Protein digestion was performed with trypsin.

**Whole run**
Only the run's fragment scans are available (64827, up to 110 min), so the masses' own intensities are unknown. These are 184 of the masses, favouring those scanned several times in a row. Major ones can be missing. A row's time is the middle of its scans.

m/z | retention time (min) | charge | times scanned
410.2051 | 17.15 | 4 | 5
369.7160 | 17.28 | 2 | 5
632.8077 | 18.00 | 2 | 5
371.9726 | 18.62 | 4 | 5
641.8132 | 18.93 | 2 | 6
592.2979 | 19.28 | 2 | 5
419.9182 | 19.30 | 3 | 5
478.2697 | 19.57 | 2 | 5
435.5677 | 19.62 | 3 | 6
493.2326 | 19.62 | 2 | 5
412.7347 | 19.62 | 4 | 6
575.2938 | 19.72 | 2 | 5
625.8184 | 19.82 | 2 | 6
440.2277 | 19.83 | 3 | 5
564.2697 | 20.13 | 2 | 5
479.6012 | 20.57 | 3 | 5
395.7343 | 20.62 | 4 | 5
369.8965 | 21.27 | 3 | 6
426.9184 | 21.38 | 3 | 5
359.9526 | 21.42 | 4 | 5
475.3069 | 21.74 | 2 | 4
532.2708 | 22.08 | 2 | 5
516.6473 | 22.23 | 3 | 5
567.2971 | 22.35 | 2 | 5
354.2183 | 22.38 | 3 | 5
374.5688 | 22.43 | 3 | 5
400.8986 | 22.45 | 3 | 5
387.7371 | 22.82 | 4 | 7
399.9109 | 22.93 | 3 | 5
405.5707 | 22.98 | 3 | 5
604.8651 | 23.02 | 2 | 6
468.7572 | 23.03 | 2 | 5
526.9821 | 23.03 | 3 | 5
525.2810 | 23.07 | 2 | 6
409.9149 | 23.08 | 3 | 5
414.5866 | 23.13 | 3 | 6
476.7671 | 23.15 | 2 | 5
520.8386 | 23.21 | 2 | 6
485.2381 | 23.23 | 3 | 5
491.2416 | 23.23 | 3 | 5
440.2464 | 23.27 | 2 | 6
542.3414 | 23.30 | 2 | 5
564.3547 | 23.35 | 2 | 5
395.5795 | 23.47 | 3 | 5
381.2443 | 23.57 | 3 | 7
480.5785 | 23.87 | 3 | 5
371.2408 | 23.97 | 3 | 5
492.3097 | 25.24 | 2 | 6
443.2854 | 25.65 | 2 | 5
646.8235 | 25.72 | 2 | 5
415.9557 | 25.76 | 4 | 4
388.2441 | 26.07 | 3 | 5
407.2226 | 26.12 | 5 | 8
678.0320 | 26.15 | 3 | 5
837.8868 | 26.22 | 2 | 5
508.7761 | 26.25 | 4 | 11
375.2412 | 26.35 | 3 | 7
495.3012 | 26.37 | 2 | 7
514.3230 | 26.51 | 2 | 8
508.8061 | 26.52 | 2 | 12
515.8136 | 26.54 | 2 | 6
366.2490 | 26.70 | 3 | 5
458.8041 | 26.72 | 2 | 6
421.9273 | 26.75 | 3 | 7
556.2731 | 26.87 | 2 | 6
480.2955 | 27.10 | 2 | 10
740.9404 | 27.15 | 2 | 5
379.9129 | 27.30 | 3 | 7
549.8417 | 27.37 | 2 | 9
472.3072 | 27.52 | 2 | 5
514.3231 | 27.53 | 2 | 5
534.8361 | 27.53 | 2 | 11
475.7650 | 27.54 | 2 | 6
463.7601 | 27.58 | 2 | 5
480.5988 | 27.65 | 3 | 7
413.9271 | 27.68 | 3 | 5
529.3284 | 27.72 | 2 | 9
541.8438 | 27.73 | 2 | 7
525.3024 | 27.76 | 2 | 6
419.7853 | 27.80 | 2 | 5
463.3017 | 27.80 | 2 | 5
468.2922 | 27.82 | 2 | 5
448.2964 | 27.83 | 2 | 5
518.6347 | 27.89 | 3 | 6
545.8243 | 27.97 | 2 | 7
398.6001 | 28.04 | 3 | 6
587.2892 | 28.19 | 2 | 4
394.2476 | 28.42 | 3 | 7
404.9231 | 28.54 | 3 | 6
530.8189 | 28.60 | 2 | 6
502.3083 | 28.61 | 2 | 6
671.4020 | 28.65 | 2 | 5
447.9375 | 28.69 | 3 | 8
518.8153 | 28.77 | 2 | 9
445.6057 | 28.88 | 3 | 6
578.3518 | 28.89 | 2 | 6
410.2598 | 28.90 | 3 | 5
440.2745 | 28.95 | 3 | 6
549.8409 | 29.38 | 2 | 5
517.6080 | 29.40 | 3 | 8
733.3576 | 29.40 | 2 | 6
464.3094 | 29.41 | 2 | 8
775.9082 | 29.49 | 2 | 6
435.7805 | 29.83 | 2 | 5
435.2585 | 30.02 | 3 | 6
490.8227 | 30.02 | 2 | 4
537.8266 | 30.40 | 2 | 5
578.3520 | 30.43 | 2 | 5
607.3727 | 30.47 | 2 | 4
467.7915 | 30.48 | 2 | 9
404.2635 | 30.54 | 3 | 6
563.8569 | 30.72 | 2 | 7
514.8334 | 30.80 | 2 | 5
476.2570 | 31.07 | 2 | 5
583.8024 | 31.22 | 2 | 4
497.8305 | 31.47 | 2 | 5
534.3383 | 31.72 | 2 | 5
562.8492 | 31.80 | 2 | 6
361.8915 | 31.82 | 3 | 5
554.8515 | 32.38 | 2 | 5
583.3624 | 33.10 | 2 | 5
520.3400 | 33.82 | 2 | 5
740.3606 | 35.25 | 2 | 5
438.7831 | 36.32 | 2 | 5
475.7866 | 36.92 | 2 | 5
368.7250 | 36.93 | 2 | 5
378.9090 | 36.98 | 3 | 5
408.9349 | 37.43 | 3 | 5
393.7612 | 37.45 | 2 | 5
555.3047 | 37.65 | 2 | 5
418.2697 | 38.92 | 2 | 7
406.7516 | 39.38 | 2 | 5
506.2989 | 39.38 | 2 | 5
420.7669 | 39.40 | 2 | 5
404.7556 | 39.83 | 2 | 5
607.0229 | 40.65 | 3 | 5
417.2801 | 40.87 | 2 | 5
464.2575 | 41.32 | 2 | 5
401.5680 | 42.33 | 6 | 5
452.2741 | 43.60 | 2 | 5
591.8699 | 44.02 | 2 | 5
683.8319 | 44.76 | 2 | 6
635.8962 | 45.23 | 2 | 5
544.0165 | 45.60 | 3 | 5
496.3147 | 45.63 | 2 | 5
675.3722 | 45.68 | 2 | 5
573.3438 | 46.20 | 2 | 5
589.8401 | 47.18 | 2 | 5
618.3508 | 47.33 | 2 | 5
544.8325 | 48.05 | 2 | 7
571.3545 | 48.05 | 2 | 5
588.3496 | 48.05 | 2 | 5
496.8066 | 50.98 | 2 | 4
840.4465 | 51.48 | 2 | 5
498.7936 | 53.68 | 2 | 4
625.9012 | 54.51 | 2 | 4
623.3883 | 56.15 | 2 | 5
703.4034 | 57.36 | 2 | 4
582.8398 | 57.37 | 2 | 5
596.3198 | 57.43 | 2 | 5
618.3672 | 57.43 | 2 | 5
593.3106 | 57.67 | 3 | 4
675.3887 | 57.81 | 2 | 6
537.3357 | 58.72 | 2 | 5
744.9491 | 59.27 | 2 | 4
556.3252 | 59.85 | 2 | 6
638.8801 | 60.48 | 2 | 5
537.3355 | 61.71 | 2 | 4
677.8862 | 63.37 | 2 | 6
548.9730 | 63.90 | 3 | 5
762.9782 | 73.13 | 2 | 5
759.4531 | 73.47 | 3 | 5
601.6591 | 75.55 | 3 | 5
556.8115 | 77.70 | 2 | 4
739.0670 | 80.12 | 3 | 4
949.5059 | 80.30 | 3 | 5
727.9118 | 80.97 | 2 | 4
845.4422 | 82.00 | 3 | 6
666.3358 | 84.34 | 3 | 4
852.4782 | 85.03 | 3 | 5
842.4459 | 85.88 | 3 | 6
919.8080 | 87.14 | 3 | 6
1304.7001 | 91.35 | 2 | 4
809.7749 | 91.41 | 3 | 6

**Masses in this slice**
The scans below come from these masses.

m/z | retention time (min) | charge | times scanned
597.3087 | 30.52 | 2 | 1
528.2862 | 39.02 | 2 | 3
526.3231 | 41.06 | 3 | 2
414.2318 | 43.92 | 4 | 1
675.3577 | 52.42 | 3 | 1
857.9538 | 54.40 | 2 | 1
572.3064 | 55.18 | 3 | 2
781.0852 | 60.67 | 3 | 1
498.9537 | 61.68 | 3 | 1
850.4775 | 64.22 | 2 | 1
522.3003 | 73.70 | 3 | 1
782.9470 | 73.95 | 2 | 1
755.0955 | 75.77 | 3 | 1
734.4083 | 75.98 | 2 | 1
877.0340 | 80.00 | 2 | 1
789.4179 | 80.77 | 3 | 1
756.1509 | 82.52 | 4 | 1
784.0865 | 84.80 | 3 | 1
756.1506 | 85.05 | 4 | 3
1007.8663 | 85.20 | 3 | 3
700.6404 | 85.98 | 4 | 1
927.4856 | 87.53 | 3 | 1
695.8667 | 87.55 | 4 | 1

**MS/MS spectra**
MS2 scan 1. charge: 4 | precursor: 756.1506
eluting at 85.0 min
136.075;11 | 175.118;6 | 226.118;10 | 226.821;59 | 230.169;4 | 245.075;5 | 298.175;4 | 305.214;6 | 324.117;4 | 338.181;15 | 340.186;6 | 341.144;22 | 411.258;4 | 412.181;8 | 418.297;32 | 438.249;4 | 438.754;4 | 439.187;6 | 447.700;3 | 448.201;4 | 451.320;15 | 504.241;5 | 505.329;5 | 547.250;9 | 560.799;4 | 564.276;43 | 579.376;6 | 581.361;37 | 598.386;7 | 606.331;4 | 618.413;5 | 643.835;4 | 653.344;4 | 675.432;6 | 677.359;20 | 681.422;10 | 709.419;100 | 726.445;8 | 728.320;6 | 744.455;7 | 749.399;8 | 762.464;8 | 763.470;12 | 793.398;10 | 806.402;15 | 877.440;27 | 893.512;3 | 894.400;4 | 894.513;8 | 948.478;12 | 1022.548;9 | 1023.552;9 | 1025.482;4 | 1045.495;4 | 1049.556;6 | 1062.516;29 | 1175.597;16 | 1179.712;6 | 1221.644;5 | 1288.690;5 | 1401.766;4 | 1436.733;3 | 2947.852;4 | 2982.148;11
Match: [TMTpro]-LYQPQDATTNPSLILNAAQ[Deamidated]IPEYR
ID confidence: 99%
Other possibilities: none close
Explained peaks:
175.118	y(1)
338.181	y(2)
564.276	y(4)
677.359	y(5)
806.402	y(6)
877.440	y(7)
948.478	y(8)
1062.516	y(9)
1175.597	y(10)
1288.690	y(11)
1401.766	y(12)
418.297	b(1)
581.361	b(2)
709.419	b(3)
1049.556	b(6)
1221.644	b(8)
1436.733	b(10)
547.250	y(4)-NH3
1045.495	y(9)-NH3
681.422	a(3)
226.118	internal QP
298.175	internal PSL
340.186	internal Q[Deamidated]IP
341.144	internal PQD
411.258	internal PSLI
412.181	internal PQDA
136.075	imm. Y
305.214	intact tag

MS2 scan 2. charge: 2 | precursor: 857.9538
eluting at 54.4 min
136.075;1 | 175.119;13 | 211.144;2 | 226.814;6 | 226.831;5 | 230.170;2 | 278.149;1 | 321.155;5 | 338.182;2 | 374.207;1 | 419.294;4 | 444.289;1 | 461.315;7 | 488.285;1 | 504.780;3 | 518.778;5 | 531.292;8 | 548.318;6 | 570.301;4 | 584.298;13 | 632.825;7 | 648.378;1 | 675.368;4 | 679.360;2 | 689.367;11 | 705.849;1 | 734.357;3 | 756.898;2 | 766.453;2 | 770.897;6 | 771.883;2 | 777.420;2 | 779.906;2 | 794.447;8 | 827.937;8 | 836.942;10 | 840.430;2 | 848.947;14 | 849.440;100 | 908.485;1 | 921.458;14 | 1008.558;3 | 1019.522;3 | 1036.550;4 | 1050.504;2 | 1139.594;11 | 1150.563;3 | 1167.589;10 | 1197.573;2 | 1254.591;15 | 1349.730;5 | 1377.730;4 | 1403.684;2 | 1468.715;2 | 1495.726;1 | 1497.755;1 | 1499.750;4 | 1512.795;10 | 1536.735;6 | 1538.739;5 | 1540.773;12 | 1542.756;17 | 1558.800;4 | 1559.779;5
Match: [TMTpro]-RGFEGGQMPLYR
ID confidence: 99%
Other possibilities: none close
Explained peaks:
175.119	y(1)
338.182	y(2)
548.318	y(4)
679.360	y(5)
921.458	y(8)
1050.504	y(9)
1197.573	y(10)
1254.591	y(11)
461.315	b(1)
794.447	b(4)
908.485	b(6)
1036.550	b(7)
518.778	b(7)^2
1167.589	b(8)
584.298	b(8)^2
632.825	b(9)^2
1377.730	b(10)
689.367	b(10)^2
770.897	b(11)^2
321.155	y(2)-NH3
531.292	y(4)-NH3
648.378	b(3)-NH3
777.420	b(4)-NH3
1019.522	b(7)-NH3
1150.563	b(8)-NH3
766.453	a(4)
1008.558	a(7)
1139.594	a(8)
1349.730	a(10)
848.947	precursor-H2O^2
849.440	precursor-NH3^2
211.144	internal PL
374.207	internal PLY
136.075	imm. Y

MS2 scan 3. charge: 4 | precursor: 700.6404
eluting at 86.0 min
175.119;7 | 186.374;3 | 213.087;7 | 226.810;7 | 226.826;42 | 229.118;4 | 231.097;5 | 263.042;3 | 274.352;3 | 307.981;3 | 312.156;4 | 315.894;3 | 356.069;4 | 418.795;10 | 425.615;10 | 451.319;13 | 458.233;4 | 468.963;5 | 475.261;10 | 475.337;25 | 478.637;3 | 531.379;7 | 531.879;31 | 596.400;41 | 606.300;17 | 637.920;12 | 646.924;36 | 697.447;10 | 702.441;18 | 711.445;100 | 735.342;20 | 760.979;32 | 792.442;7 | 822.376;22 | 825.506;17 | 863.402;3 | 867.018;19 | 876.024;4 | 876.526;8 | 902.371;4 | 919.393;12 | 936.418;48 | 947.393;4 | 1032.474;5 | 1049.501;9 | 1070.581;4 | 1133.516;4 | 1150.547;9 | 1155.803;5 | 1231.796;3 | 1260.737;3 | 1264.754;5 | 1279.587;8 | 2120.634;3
Match: [TMTpro]-K[TMTpro]VLLETEVETLNSEMNSVR
ID confidence: 99%
Other possibilities: none close
Explained peaks:
175.119	y(1)
475.261	y(4)
606.300	y(5)
735.342	y(6)
822.376	y(7)
936.418	y(8)
1049.501	y(9)
1150.547	y(10)
1279.587	y(11)
418.795	b(2)^2
475.337	b(3)^2
531.879	b(4)^2
596.400	b(5)^2
646.924	b(6)^2
711.445	b(7)^2
760.979	b(8)^2
825.506	b(9)^2
876.024	b(10)^2
458.233	y(4)-NH3
919.393	y(8)-NH3
1032.474	y(9)-NH3
1133.516	y(10)-NH3
637.920	b(6)-H2O^2
702.441	b(7)-H2O^2
867.018	b(10)-H2O^2
213.087	internal ET-H2O
229.118	internal EV
231.097	internal ET

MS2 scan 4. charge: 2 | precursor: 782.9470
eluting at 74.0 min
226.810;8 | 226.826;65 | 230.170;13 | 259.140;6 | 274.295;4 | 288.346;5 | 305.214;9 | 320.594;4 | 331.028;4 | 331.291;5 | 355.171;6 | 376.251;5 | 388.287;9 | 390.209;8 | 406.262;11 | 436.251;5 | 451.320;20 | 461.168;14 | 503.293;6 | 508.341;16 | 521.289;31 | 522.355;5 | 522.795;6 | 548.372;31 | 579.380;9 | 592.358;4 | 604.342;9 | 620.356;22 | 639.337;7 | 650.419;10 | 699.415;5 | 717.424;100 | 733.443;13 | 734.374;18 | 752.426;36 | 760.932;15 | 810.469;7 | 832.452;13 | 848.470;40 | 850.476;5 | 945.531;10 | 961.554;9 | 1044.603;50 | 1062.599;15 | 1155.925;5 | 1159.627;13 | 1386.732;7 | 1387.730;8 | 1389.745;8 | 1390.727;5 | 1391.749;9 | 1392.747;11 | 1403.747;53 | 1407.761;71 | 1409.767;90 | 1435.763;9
Match: [TMTpro]-TDVLDLTINTR
ID confidence: 99%
Other possibilities: none close
Explained peaks:
390.209	y(3)
503.293	y(4)
604.342	y(5)
717.424	y(6)
832.452	y(7)
945.531	y(8)
1044.603	y(9)
1159.627	y(10)
406.262	b(1)
521.289	b(2)
620.356	b(3)
733.443	b(4)
848.470	b(5)
961.554	b(6)
1062.599	b(7)
259.140	y(2)-NH3
699.415	y(6)-H2O
592.358	a(3)
305.214	intact tag

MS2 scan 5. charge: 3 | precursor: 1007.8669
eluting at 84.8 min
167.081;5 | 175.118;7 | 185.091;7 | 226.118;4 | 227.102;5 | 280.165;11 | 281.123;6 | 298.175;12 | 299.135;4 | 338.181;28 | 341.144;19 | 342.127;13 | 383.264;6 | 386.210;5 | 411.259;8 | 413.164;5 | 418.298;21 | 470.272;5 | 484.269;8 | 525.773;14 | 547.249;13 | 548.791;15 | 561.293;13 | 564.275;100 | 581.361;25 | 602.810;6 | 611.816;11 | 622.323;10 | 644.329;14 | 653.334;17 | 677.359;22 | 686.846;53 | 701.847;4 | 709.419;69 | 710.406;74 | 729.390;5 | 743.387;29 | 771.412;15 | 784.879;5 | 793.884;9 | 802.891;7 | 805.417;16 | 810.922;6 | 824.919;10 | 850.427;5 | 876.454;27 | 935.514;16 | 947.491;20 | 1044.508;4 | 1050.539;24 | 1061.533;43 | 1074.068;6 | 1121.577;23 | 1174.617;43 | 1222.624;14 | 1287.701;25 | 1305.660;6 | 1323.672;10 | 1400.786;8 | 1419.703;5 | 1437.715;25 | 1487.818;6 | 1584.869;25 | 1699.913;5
The same neutral mass as scan 1, at another charge and at about the same time. A modification may sit on another residue here, which would move the fragments between the two sites. Recurring here: that scan's b(1), b(2), b(3), y(1), y(2), y(4) and y(5).
Match: [TMTpro]-LYQPQ[Deamidated]DATTNPSLILNAAQIPEYR
ID confidence: 65%
Other possibilities: [TMTpro]-LYQ[Deamidated]PQDATTNPSLILNAAQIPEYR - 30%
Too few site-determining ions to place the modification firmly.
Explained peaks for the first candidate:
175.118	y(1)
338.181	y(2)
564.275	y(4)
677.359	y(5)
805.417	y(6)
876.454	y(7)
947.491	y(8)
1061.533	y(9)
1174.617	y(10)
1287.701	y(11)
1400.786	y(12)
1487.818	y(13)
1584.869	y(14)
418.298	b(1)
581.361	b(2)
709.419	b(3)
935.514	b(5)
1050.539	b(6)
1121.577	b(7)
1222.624	b(8)
1323.672	b(9)
1437.715	b(10)
547.249	y(4)-NH3
1044.508	y(9)-NH3
1305.660	b(9)-H2O
1419.703	b(10)-H2O
167.081	internal PS-H2O
185.091	internal PS
226.118	internal QP
227.102	internal PQ[Deamidated]
280.165	internal PSL-H2O
281.123	internal NPS-H2O
298.175	internal PSL
299.135	internal NPS
342.127	internal PQ[Deamidated]D
411.259	internal PSLI
413.164	internal PQ[Deamidated]DA

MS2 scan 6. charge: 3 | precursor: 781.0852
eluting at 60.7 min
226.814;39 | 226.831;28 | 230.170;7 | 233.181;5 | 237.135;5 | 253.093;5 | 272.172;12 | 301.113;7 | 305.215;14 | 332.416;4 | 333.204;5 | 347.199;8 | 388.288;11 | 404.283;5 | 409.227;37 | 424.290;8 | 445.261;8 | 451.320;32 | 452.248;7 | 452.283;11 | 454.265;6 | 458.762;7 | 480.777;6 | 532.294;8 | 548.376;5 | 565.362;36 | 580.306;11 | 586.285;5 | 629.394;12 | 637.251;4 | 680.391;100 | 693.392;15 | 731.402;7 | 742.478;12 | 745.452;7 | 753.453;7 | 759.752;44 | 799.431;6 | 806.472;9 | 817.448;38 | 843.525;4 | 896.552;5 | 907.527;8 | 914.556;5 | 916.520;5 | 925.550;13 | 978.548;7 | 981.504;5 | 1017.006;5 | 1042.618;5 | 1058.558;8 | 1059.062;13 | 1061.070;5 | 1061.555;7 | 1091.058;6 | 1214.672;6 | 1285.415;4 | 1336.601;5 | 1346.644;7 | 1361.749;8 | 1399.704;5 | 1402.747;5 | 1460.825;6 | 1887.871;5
Match: [TMTpro]-M[Oxidation]QILTAQGDFVHDNK[TMTpro]
ID confidence: 99%
Other possibilities: none close
Explained peaks:
451.320	y(1)
565.362	y(2)
680.391	y(3)
817.448	y(4)
409.227	y(4)^2
916.520	y(5)
458.762	y(5)^2
532.294	y(6)^2
452.248	b(1)
580.306	b(2)
693.392	b(3)
806.472	b(4)
907.527	b(5)
978.548	b(6)
799.431	y(4)-H2O
1346.644	y(9)-NH3
629.394	b(3)-CH4SO
742.478	b(4)-CH4SO
843.525	b(5)-CH4SO
914.556	b(6)-CH4SO
1042.618	b(7)-CH4SO
1214.672	b(9)-CH4SO
759.752	precursor-CH4SO^3
237.135	internal VH
253.093	internal HD
301.113	internal QGD
305.215	intact tag

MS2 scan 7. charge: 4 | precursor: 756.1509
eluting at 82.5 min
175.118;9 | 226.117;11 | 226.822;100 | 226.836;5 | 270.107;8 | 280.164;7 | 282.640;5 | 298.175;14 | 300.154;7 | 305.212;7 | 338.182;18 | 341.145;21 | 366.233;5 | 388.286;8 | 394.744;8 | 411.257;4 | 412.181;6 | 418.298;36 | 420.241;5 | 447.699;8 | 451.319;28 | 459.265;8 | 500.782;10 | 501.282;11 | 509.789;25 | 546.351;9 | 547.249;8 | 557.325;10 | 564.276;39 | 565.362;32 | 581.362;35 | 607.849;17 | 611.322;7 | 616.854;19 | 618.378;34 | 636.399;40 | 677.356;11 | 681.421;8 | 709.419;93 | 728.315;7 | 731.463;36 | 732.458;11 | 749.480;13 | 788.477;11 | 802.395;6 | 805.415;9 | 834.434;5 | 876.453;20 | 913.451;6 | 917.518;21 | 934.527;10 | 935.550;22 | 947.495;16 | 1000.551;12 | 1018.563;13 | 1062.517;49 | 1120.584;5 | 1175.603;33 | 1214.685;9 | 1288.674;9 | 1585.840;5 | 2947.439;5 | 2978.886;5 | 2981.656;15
The same precursor as scan 1, but 3 min earlier. A modification may sit on another residue here, which would move the fragments between the two sites. Recurring here: that scan's b(3), y(1), y(2), y(4), y(5), y(9), y(10) and y(11).
Match: [TMTpro]-LYQPQDATTNPSLILN[Deamidated]AAQIPEYR
ID confidence: 99%
Other possibilities: none close
Explained peaks:
175.118	y(1)
338.182	y(2)
564.276	y(4)
282.640	y(4)^2
677.356	y(5)
805.415	y(6)
876.453	y(7)
947.495	y(8)
1062.517	y(9)
1175.603	y(10)
1288.674	y(11)
1585.840	y(14)
418.298	b(1)
581.362	b(2)
709.419	b(3)
934.527	b(5)
1120.584	b(7)
547.249	y(4)-NH3
917.518	b(5)-NH3
681.421	a(3)
226.117	internal QP
280.164	internal PSL-H2O
298.175	internal PSL
300.154	internal LN[Deamidated]A
341.145	internal PQD
411.257	internal PSLI
412.181	internal PQDA
305.212	intact tag

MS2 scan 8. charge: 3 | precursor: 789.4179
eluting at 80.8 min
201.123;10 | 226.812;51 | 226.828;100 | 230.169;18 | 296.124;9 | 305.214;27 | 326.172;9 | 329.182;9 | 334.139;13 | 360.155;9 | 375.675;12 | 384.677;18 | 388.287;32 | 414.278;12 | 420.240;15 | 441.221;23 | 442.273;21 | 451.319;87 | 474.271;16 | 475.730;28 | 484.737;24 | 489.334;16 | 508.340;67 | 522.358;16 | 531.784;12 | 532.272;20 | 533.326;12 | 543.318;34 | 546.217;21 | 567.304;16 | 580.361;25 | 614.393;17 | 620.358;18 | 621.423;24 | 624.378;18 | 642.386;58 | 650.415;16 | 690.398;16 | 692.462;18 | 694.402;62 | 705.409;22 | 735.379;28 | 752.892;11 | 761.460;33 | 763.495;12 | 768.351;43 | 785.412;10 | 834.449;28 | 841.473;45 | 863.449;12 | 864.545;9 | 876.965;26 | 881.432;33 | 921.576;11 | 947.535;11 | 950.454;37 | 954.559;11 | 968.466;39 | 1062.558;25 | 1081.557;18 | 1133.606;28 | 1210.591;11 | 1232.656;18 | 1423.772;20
Match: [TMTpro]-NM[Oxidation]SDLSLETTLFNEK[TMTpro]
ID confidence: 99%
Other possibilities: none close
Explained peaks:
451.319	y(1)
580.361	y(2)
694.402	y(3)
841.473	y(4)
954.559	y(5)
768.351	b(4)
881.432	b(5)
968.466	b(6)
1081.557	b(7)
1210.591	b(8)
950.454	b(6)-H2O
305.214	intact tag
Looks chimeric with: [TMTpro]-AITDELDAVGNTTAAIGK[TMTpro] [z=3] - b(2) 489.334, y(2) 508.340, y(3) 621.423, y(4) 692.462, b(4) 705.409, y(5) 763.495, b(5) 834.449, y(6) 864.545, b(6) 947.535, b(7) 1062.558, b(8) 1133.606

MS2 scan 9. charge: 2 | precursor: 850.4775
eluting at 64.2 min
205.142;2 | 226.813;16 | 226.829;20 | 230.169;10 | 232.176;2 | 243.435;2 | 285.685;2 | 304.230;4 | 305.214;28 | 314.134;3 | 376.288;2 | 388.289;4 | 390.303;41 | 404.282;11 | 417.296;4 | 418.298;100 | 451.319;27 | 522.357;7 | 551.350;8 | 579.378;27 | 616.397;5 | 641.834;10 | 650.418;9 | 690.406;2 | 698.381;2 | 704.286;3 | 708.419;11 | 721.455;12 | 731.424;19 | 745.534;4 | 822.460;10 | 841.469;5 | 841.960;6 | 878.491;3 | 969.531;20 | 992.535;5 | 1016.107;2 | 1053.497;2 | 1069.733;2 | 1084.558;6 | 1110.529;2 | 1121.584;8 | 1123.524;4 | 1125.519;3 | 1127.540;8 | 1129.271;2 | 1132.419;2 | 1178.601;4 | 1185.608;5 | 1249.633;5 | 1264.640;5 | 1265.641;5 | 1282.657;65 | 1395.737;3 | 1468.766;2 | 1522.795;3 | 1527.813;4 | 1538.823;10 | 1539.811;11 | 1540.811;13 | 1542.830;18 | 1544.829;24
Match: [TMTpro]-LPTDFNEGAK[TMTpro]
ID confidence: 99%
Other possibilities: none close
Explained peaks:
451.319	y(1)
522.357	y(2)
579.378	y(3)
708.419	y(4)
822.460	y(5)
969.531	y(6)
1084.558	y(7)
1185.608	y(8)
1282.657	y(9)
641.834	y(9)^2
418.298	b(1)
616.397	b(3)
731.424	b(4)
878.491	b(5)
992.535	b(6)
1121.584	b(7)
1178.601	b(8)
1249.633	b(9)
690.406	y(4)-H2O
1264.640	y(9)-H2O
1265.641	y(9)-NH3
390.303	a(1)
841.469	precursor-H2O^2
841.960	precursor-NH3^2
314.134	internal PTD
704.286	internal PTDFNE
305.214	intact tag

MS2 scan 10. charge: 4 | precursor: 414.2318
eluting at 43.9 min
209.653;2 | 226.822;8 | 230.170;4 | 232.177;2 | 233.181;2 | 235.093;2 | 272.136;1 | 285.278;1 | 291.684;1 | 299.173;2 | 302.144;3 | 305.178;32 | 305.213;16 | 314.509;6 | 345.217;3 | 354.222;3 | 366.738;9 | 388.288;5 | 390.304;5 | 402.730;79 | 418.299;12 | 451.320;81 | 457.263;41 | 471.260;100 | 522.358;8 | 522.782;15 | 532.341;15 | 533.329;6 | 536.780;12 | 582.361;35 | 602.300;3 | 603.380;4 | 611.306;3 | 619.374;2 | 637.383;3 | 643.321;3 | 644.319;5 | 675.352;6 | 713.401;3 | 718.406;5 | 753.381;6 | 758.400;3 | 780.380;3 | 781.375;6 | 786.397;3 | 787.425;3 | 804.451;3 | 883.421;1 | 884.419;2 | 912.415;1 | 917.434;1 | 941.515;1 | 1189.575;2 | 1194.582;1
Match: [TMTpro]-IDRDHMMK[TMTpro]
ID confidence: 99%
Other possibilities: none close
Explained peaks:
451.320	y(1)
582.361	y(2)
291.684	y(2)^2
713.401	y(3)
418.299	b(1)
533.329	b(2)
345.217	b(3)^2
804.451	b(4)
402.730	b(4)^2
941.515	b(5)
471.260	b(5)^2
314.509	b(5)^3
536.780	b(6)^2
602.300	b(7)^2
787.425	b(4)-NH3
390.304	a(1)
272.136	internal DR
305.213	intact tag

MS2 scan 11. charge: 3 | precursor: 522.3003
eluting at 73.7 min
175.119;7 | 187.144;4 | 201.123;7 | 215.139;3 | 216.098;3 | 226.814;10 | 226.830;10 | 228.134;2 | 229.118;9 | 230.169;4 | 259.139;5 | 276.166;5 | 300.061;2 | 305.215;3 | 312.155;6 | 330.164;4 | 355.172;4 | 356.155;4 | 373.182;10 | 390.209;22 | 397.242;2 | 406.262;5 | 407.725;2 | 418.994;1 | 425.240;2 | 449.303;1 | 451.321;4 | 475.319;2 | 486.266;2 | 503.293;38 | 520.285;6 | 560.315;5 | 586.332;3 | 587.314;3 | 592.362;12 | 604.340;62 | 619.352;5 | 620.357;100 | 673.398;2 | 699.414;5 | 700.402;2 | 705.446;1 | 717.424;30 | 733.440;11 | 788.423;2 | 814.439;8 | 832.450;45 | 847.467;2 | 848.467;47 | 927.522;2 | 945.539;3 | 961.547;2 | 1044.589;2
Same neutral mass as scan 4, at another charge and at about the same time. The peaks in common include scan 4's b(5), b(6), y(3), y(4), y(5), y(6), y(7) and y(8).
Match: [TMTpro]-TDVLDLTINTR
ID confidence: 99%
Other possibilities: none close
Explained peaks:
175.119	y(1)
276.166	y(2)
390.209	y(3)
503.293	y(4)
604.340	y(5)
717.424	y(6)
832.450	y(7)
945.539	y(8)
406.262	b(1)
620.357	b(3)
733.440	b(4)
848.467	b(5)
961.547	b(6)
259.139	y(2)-NH3
373.182	y(3)-NH3
486.266	y(4)-NH3
586.332	y(5)-H2O
587.314	y(5)-NH3
699.414	y(6)-H2O
700.402	y(6)-NH3
814.439	y(7)-H2O
407.725	y(7)-H2O^2
927.522	y(8)-H2O
592.362	a(3)
705.446	a(4)
187.144	internal LT-CO
201.123	internal LD-CO
215.139	internal LT
216.098	internal NT
228.134	internal IN
229.118	internal LD
312.155	internal DLT-H2O
330.164	internal DLT
305.215	intact tag

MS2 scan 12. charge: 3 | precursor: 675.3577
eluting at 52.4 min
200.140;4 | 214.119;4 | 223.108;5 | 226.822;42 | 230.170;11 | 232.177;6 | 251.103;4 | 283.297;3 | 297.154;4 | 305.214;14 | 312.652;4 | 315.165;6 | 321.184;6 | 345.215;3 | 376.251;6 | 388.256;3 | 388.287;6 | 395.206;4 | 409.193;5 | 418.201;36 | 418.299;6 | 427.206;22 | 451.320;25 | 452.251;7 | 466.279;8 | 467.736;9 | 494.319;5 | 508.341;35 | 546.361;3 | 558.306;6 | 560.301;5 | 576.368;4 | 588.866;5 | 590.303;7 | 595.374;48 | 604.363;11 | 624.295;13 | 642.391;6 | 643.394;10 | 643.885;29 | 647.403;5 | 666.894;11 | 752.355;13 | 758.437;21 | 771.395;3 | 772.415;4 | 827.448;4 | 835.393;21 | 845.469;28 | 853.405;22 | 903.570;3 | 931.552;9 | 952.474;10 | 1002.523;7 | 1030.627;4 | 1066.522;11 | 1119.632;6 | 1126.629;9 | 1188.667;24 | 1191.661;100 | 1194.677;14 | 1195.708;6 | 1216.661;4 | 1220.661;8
Match: [TMTpro]-M[Oxidation]GDQTVNISYSGK[TMTpro]
ID confidence: 99%
Other possibilities: none close
Explained peaks:
451.320	y(1)
508.341	y(2)
595.374	y(3)
758.437	y(4)
845.469	y(5)
452.251	b(1)
624.295	b(3)
752.355	b(4)
853.405	b(5)
952.474	b(6)
1066.522	b(7)
560.301	b(3)-CH4SO
835.393	b(5)-H2O
1002.523	b(7)-CH4SO
297.154	internal TVN-H2O
315.165	internal TVN
305.214	intact tag

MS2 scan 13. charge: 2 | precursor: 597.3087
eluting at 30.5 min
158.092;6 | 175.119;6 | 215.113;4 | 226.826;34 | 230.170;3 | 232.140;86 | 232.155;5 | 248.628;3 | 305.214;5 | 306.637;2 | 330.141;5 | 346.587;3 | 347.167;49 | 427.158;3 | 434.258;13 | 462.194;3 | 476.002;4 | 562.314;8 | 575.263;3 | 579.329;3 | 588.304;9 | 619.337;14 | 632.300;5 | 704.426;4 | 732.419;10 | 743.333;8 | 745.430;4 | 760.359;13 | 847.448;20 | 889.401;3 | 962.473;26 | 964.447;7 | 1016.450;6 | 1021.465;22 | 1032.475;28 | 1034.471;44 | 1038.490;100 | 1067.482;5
Match: [TMTpro]-EQGLDDGR
ID confidence: 99%
Other possibilities: none close
Explained peaks:
175.119	y(1)
232.140	y(2)
347.167	y(3)
462.194	y(4)
632.300	y(6)
760.359	y(7)
434.258	b(1)
562.314	b(2)
619.337	b(3)
732.419	b(4)
847.448	b(5)
962.473	b(6)
158.092	y(1)-NH3
215.113	y(2)-NH3
330.141	y(3)-NH3
743.333	y(7)-NH3
704.426	a(4)
588.304	precursor-H2O^2
305.214	intact tag

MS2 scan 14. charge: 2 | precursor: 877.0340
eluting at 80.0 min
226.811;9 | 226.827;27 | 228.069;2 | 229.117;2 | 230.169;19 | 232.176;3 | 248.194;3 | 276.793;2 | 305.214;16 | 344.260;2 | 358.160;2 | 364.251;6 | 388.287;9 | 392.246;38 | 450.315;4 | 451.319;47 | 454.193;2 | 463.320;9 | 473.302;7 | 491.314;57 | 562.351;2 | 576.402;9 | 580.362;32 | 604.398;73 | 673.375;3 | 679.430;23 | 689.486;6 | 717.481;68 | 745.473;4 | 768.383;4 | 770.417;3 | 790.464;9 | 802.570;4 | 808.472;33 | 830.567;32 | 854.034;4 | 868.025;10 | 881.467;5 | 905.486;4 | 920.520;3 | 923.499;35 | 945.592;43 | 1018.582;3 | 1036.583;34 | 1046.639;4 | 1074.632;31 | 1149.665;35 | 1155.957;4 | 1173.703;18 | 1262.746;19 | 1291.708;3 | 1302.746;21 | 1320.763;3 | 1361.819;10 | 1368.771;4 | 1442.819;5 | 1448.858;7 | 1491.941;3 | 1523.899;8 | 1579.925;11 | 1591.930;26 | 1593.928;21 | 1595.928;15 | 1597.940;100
Match: [TMTpro]-SVILLDEVEK[TMTpro]
ID confidence: 99%
Other possibilities: none close
Explained peaks:
451.319	y(1)
580.362	y(2)
679.430	y(3)
808.472	y(4)
923.499	y(5)
1036.583	y(6)
1149.665	y(7)
1262.746	y(8)
1361.819	y(9)
392.246	b(1)
491.314	b(2)
604.398	b(3)
717.481	b(4)
830.567	b(5)
945.592	b(6)
1074.632	b(7)
1173.703	b(8)
1302.746	b(9)
562.351	y(2)-H2O
790.464	y(4)-H2O
905.486	y(5)-H2O
1018.582	y(6)-H2O
473.302	b(2)-H2O
364.251	a(1)
463.320	a(2)
576.402	a(3)
689.486	a(4)
802.570	a(5)
1046.639	a(7)
868.025	precursor-H2O^2
229.117	internal LD
358.160	internal LDE
305.214	intact tag

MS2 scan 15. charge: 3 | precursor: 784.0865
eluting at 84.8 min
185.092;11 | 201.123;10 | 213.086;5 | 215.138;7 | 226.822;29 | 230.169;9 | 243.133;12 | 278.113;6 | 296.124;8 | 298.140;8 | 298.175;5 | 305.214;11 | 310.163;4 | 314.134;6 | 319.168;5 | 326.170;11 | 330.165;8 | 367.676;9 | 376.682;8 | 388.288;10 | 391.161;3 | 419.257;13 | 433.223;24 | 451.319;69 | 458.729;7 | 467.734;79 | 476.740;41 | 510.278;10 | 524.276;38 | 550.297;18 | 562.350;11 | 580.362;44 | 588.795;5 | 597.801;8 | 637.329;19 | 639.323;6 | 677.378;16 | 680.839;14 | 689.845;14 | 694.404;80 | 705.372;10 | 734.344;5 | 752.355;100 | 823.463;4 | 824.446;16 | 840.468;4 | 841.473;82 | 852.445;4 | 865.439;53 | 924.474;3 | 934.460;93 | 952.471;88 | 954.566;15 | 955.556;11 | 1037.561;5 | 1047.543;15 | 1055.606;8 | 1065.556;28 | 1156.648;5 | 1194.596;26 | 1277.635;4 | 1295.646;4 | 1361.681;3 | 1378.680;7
Compared with scan 8, the neutral mass is about 15.99 Da lighter. The peaks in common include scan 8's y(1), y(2), y(3), y(4) and y(5). Moved by the same mass: scan 8's b(4) to 752.355, b(5) to 865.439, b(6) to 952.471, b(7) to 1065.556, b(8) to 1194.596.
Match: [TMTpro]-NMSDLSLETTLFNEK[TMTpro]
ID confidence: 99%
Other possibilities: none close
Explained peaks:
451.319	y(1)
580.362	y(2)
694.404	y(3)
841.473	y(4)
954.566	y(5)
1055.606	y(6)
1156.648	y(7)
419.257	b(1)
550.297	b(2)
637.329	b(3)
752.355	b(4)
865.439	b(5)
952.471	b(6)
1065.556	b(7)
1194.596	b(8)
1295.646	b(9)
562.350	y(2)-H2O
677.378	y(3)-NH3
823.463	y(4)-H2O
824.446	y(4)-NH3
734.344	b(4)-H2O
934.460	b(6)-H2O
1047.543	b(7)-H2O
1277.635	b(9)-H2O
1378.680	b(10)-H2O
924.474	a(6)
1037.561	a(7)
201.123	internal LS
215.138	internal TL
243.133	internal LE
330.165	internal SLE
391.161	internal FNE
305.214	intact tag

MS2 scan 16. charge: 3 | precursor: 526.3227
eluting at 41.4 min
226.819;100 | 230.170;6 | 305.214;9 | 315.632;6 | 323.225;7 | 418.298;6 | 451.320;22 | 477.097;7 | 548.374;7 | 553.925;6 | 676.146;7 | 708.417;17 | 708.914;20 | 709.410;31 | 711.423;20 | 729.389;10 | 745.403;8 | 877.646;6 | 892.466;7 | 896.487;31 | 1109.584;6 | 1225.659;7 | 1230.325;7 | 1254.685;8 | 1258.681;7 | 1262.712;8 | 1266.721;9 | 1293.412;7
Match: no reliable match

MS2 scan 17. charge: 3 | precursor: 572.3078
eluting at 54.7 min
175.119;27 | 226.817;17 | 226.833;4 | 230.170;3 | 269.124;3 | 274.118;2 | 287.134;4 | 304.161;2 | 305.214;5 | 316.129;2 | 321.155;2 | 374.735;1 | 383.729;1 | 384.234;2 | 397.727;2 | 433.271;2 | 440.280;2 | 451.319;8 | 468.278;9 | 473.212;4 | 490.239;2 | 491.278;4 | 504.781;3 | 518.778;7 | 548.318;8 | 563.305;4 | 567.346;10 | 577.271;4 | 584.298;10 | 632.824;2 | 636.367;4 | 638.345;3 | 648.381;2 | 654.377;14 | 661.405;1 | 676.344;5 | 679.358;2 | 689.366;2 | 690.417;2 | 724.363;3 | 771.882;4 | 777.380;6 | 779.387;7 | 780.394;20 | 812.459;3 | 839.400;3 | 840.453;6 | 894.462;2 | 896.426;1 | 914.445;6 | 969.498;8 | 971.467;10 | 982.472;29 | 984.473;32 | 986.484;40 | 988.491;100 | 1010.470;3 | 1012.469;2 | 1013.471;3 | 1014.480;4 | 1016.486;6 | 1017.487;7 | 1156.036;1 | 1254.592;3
Same neutral mass as scan 2, in a different charge state and at about the same time. Shared peaks include that scan's b(7)^2, b(8)^2, b(9)^2, b(10)^2, y(1), y(4), y(5) and y(11).
Match: [TMTpro]-RGFEGGQMPLYR
ID confidence: 90%
Other possibilities: none close
Explained peaks:
175.119	y(1)
548.318	y(4)
679.358	y(5)
1254.592	y(11)
397.727	b(4)^2
518.778	b(7)^2
584.298	b(8)^2
632.824	b(9)^2
689.366	b(10)^2
321.155	y(2)-NH3
648.381	b(3)-NH3
305.214	intact tag

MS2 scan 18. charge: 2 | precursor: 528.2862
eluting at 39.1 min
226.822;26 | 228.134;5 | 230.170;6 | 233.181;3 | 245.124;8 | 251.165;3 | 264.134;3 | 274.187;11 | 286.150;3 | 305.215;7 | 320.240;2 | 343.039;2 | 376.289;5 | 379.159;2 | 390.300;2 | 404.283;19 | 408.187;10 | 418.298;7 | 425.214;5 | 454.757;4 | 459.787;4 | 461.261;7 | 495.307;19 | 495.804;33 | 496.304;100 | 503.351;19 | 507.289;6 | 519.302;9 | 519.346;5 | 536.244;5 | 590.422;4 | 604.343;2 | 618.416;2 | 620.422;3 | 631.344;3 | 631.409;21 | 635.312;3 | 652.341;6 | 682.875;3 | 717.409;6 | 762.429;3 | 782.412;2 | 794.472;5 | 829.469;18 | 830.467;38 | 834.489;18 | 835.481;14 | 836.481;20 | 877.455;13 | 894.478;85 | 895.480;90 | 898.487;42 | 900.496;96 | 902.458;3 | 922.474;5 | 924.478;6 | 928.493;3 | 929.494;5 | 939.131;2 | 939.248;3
Match: unidentified

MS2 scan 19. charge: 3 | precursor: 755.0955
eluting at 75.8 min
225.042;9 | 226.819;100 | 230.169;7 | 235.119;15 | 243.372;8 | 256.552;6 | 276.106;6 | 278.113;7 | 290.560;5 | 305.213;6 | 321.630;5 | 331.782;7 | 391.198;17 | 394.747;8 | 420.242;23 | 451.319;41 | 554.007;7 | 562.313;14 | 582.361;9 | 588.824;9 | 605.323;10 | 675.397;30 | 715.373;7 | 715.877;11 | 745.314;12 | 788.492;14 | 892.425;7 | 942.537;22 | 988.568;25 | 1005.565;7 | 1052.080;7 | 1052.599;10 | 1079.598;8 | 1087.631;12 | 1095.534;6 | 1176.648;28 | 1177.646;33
Match: [TMTpro]-N[Deamidated]AALLAEVPHSVPAVTVNR
ID confidence: 90%
Other possibilities: none close
Explained peaks:
942.537	y(9)
1079.598	y(10)
1176.648	y(11)
588.824	y(11)^2
420.242	b(1)
562.313	b(3)
675.397	b(4)
788.492	b(5)
988.568	b(7)
1087.631	b(8)
305.213	intact tag
1177.646	y(11)+i

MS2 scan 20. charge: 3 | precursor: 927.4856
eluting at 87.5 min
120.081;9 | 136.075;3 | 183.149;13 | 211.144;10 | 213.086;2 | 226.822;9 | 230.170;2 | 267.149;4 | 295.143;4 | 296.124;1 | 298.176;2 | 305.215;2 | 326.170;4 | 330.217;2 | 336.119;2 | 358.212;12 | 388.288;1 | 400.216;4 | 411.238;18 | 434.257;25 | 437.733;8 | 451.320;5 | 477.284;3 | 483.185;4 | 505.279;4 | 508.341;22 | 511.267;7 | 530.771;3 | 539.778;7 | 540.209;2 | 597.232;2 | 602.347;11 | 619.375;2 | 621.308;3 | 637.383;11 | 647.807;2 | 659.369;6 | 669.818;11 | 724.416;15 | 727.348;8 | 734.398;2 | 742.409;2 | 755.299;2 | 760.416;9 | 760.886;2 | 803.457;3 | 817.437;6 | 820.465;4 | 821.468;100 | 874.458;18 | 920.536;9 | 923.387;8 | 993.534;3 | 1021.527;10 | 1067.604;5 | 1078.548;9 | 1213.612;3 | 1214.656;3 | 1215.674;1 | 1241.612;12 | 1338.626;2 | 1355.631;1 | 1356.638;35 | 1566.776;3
Match: [TMTpro]-EPAGTGGFGYDPIFFVPSEGK[TMTpro]
ID confidence: 99%
Other possibilities: none close
Explained peaks:
451.320	y(1)
508.341	y(2)
637.383	y(3)
724.416	y(4)
821.468	y(5)
411.238	y(5)^2
920.536	y(6)
1067.604	y(7)
434.257	b(1)
602.347	b(3)
659.369	b(4)
760.416	b(5)
817.437	b(6)
874.458	b(7)
1021.527	b(8)
1078.548	b(9)
1241.612	b(10)
1356.638	b(11)
1566.776	b(13)
619.375	y(3)-H2O
803.457	y(5)-H2O
742.409	b(5)-H2O
1338.626	b(11)-H2O
993.534	a(8)
1213.612	a(10)
183.149	internal PI-CO
211.144	internal PI
213.086	internal DP
267.149	internal FF-CO
295.143	internal FF
326.170	internal DPI
336.119	internal GYD
358.212	internal PIF
483.185	internal FGYD
505.279	internal PIFF
120.081	imm. F
136.075	imm. Y
305.215	intact tag

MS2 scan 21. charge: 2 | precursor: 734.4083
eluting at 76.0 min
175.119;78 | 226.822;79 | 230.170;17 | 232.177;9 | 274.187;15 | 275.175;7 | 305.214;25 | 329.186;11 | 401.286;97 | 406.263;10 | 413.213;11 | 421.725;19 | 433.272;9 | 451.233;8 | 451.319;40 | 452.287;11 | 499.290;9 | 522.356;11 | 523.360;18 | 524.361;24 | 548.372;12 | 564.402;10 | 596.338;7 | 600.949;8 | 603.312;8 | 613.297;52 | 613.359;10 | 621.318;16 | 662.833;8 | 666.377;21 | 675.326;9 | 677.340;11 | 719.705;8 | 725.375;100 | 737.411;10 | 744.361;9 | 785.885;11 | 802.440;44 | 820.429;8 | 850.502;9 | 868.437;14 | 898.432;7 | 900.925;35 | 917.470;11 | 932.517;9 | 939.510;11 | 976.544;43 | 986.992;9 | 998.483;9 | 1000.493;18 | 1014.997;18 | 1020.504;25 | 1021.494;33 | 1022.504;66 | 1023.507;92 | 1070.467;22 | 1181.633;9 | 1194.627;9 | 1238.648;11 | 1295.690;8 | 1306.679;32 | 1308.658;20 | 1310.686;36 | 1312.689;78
Match: [TMTpro]-FVDALTNEVR
ID confidence: 99%
Other possibilities: none close
Explained peaks:
175.119	y(1)
274.187	y(2)
802.440	y(7)
917.470	y(8)
452.287	b(1)
666.377	b(3)
737.411	b(4)
850.502	b(5)
1194.627	b(8)
523.360	a(2)
305.214	intact tag

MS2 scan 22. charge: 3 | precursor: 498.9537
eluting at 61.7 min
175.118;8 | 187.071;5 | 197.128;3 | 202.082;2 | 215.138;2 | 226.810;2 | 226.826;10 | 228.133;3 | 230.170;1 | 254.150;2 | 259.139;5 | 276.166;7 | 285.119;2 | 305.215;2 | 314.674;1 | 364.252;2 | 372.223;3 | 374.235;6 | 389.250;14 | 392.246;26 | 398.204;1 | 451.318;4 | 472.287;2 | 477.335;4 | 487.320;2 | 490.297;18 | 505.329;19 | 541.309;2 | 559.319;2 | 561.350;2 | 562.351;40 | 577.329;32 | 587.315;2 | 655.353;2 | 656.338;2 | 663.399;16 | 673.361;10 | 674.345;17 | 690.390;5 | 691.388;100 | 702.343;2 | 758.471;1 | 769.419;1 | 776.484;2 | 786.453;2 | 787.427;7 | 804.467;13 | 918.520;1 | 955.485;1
Match: [TMTpro]-SLGELNSTLTR
ID confidence: 99%
Other possibilities: none close
Explained peaks:
175.118	y(1)
276.166	y(2)
389.250	y(3)
490.297	y(4)
577.329	y(5)
392.246	b(1)
505.329	b(2)
562.351	b(3)
691.388	b(4)
918.520	b(6)
259.139	y(2)-NH3
372.223	y(3)-NH3
472.287	y(4)-H2O
559.319	y(5)-H2O
673.361	y(6)-H2O
674.345	y(6)-NH3
787.427	y(7)-NH3
487.320	b(2)-H2O
364.252	a(1)
477.335	a(2)
663.399	a(4)
187.071	internal GE
197.128	internal TL-H2O
202.082	internal NS
215.138	internal TL
228.133	internal LN
305.215	intact tag

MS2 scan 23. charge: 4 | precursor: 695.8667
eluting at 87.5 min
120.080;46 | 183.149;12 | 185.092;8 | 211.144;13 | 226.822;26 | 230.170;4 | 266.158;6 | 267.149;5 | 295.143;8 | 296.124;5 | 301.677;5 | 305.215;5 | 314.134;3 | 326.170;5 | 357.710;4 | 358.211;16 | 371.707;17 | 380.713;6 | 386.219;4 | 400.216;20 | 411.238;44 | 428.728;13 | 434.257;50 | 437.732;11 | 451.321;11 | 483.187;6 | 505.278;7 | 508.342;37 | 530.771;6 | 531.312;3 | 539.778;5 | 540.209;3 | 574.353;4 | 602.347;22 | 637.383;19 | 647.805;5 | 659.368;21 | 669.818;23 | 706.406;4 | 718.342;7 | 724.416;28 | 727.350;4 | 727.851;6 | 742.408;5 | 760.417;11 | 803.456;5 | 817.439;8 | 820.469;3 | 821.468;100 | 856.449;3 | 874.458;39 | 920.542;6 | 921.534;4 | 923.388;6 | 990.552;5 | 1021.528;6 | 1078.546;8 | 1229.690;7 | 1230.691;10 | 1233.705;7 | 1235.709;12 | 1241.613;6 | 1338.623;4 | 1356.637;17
The same neutral mass as scan 20, in a different charge state and at about the same time. Shared peaks include that scan's b(11), y(1), y(2), y(3), y(4), y(5), y(5)^2 and y(6).
Match: [TMTpro]-EPAGTGGFGYDPIFFVPSEGK[TMTpro]
ID confidence: 99%
Other possibilities: none close
Explained peaks:
451.321	y(1)
508.342	y(2)
637.383	y(3)
724.416	y(4)
821.468	y(5)
411.238	y(5)^2
920.542	y(6)
434.257	b(1)
531.312	b(2)
602.347	b(3)
659.368	b(4)
760.417	b(5)
817.439	b(6)
874.458	b(7)
1021.528	b(8)
1078.546	b(9)
1241.613	b(10)
1356.637	b(11)
706.406	y(4)-H2O
803.456	y(5)-H2O
742.408	b(5)-H2O
856.449	b(7)-H2O
1338.623	b(11)-H2O
574.353	a(3)
183.149	internal PI-CO
185.092	internal PS
211.144	internal PI
267.149	internal FF-CO
295.143	internal FF
296.124	internal PSE-H2O
314.134	internal PSE
326.170	internal DPI
358.211	internal PIF
483.187	internal FGYD
505.278	internal PIFF
120.080	imm. F
305.215	intact tag

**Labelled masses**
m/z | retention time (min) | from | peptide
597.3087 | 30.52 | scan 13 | [TMTpro]-EQGLDDGR
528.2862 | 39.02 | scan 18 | not assigned
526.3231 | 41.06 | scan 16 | not assigned
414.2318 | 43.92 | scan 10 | [TMTpro]-IDRDHMMK[TMTpro]
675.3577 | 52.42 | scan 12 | [TMTpro]-M[Oxidation]GDQTVNISYSGK[TMTpro]
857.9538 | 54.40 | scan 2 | [TMTpro]-RGFEGGQMPLYR
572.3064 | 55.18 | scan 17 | [TMTpro]-RGFEGGQMPLYR
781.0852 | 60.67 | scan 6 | [TMTpro]-M[Oxidation]QILTAQGDFVHDNK[TMTpro]
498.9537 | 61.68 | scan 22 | [TMTpro]-SLGELNSTLTR
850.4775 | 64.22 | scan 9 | [TMTpro]-LPTDFNEGAK[TMTpro]
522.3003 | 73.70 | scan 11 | [TMTpro]-TDVLDLTINTR
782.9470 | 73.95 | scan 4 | [TMTpro]-TDVLDLTINTR
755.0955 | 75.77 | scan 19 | [TMTpro]-N[Deamidated]AALLAEVPHSVPAVTVNR
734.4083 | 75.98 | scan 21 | [TMTpro]-FVDALTNEVR
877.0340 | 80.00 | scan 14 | [TMTpro]-SVILLDEVEK[TMTpro]
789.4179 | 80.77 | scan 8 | [TMTpro]-NM[Oxidation]SDLSLETTLFNEK[TMTpro]
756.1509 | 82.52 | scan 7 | [TMTpro]-LYQPQDATTNPSLILN[Deamidated]AAQIPEYR
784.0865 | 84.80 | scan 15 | [TMTpro]-NMSDLSLETTLFNEK[TMTpro]
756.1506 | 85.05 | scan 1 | [TMTpro]-LYQPQDATTNPSLILNAAQ[Deamidated]IPEYR
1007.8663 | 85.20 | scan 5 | [TMTpro]-LYQPQ[Deamidated]DATTNPSLILNAAQIPEYR (site uncertain)
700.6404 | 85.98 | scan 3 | [TMTpro]-K[TMTpro]VLLETEVETLNSEMNSVR
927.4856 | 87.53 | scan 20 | [TMTpro]-EPAGTGGFGYDPIFFVPSEGK[TMTpro]
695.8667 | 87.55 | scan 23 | [TMTpro]-EPAGTGGFGYDPIFFVPSEGK[TMTpro]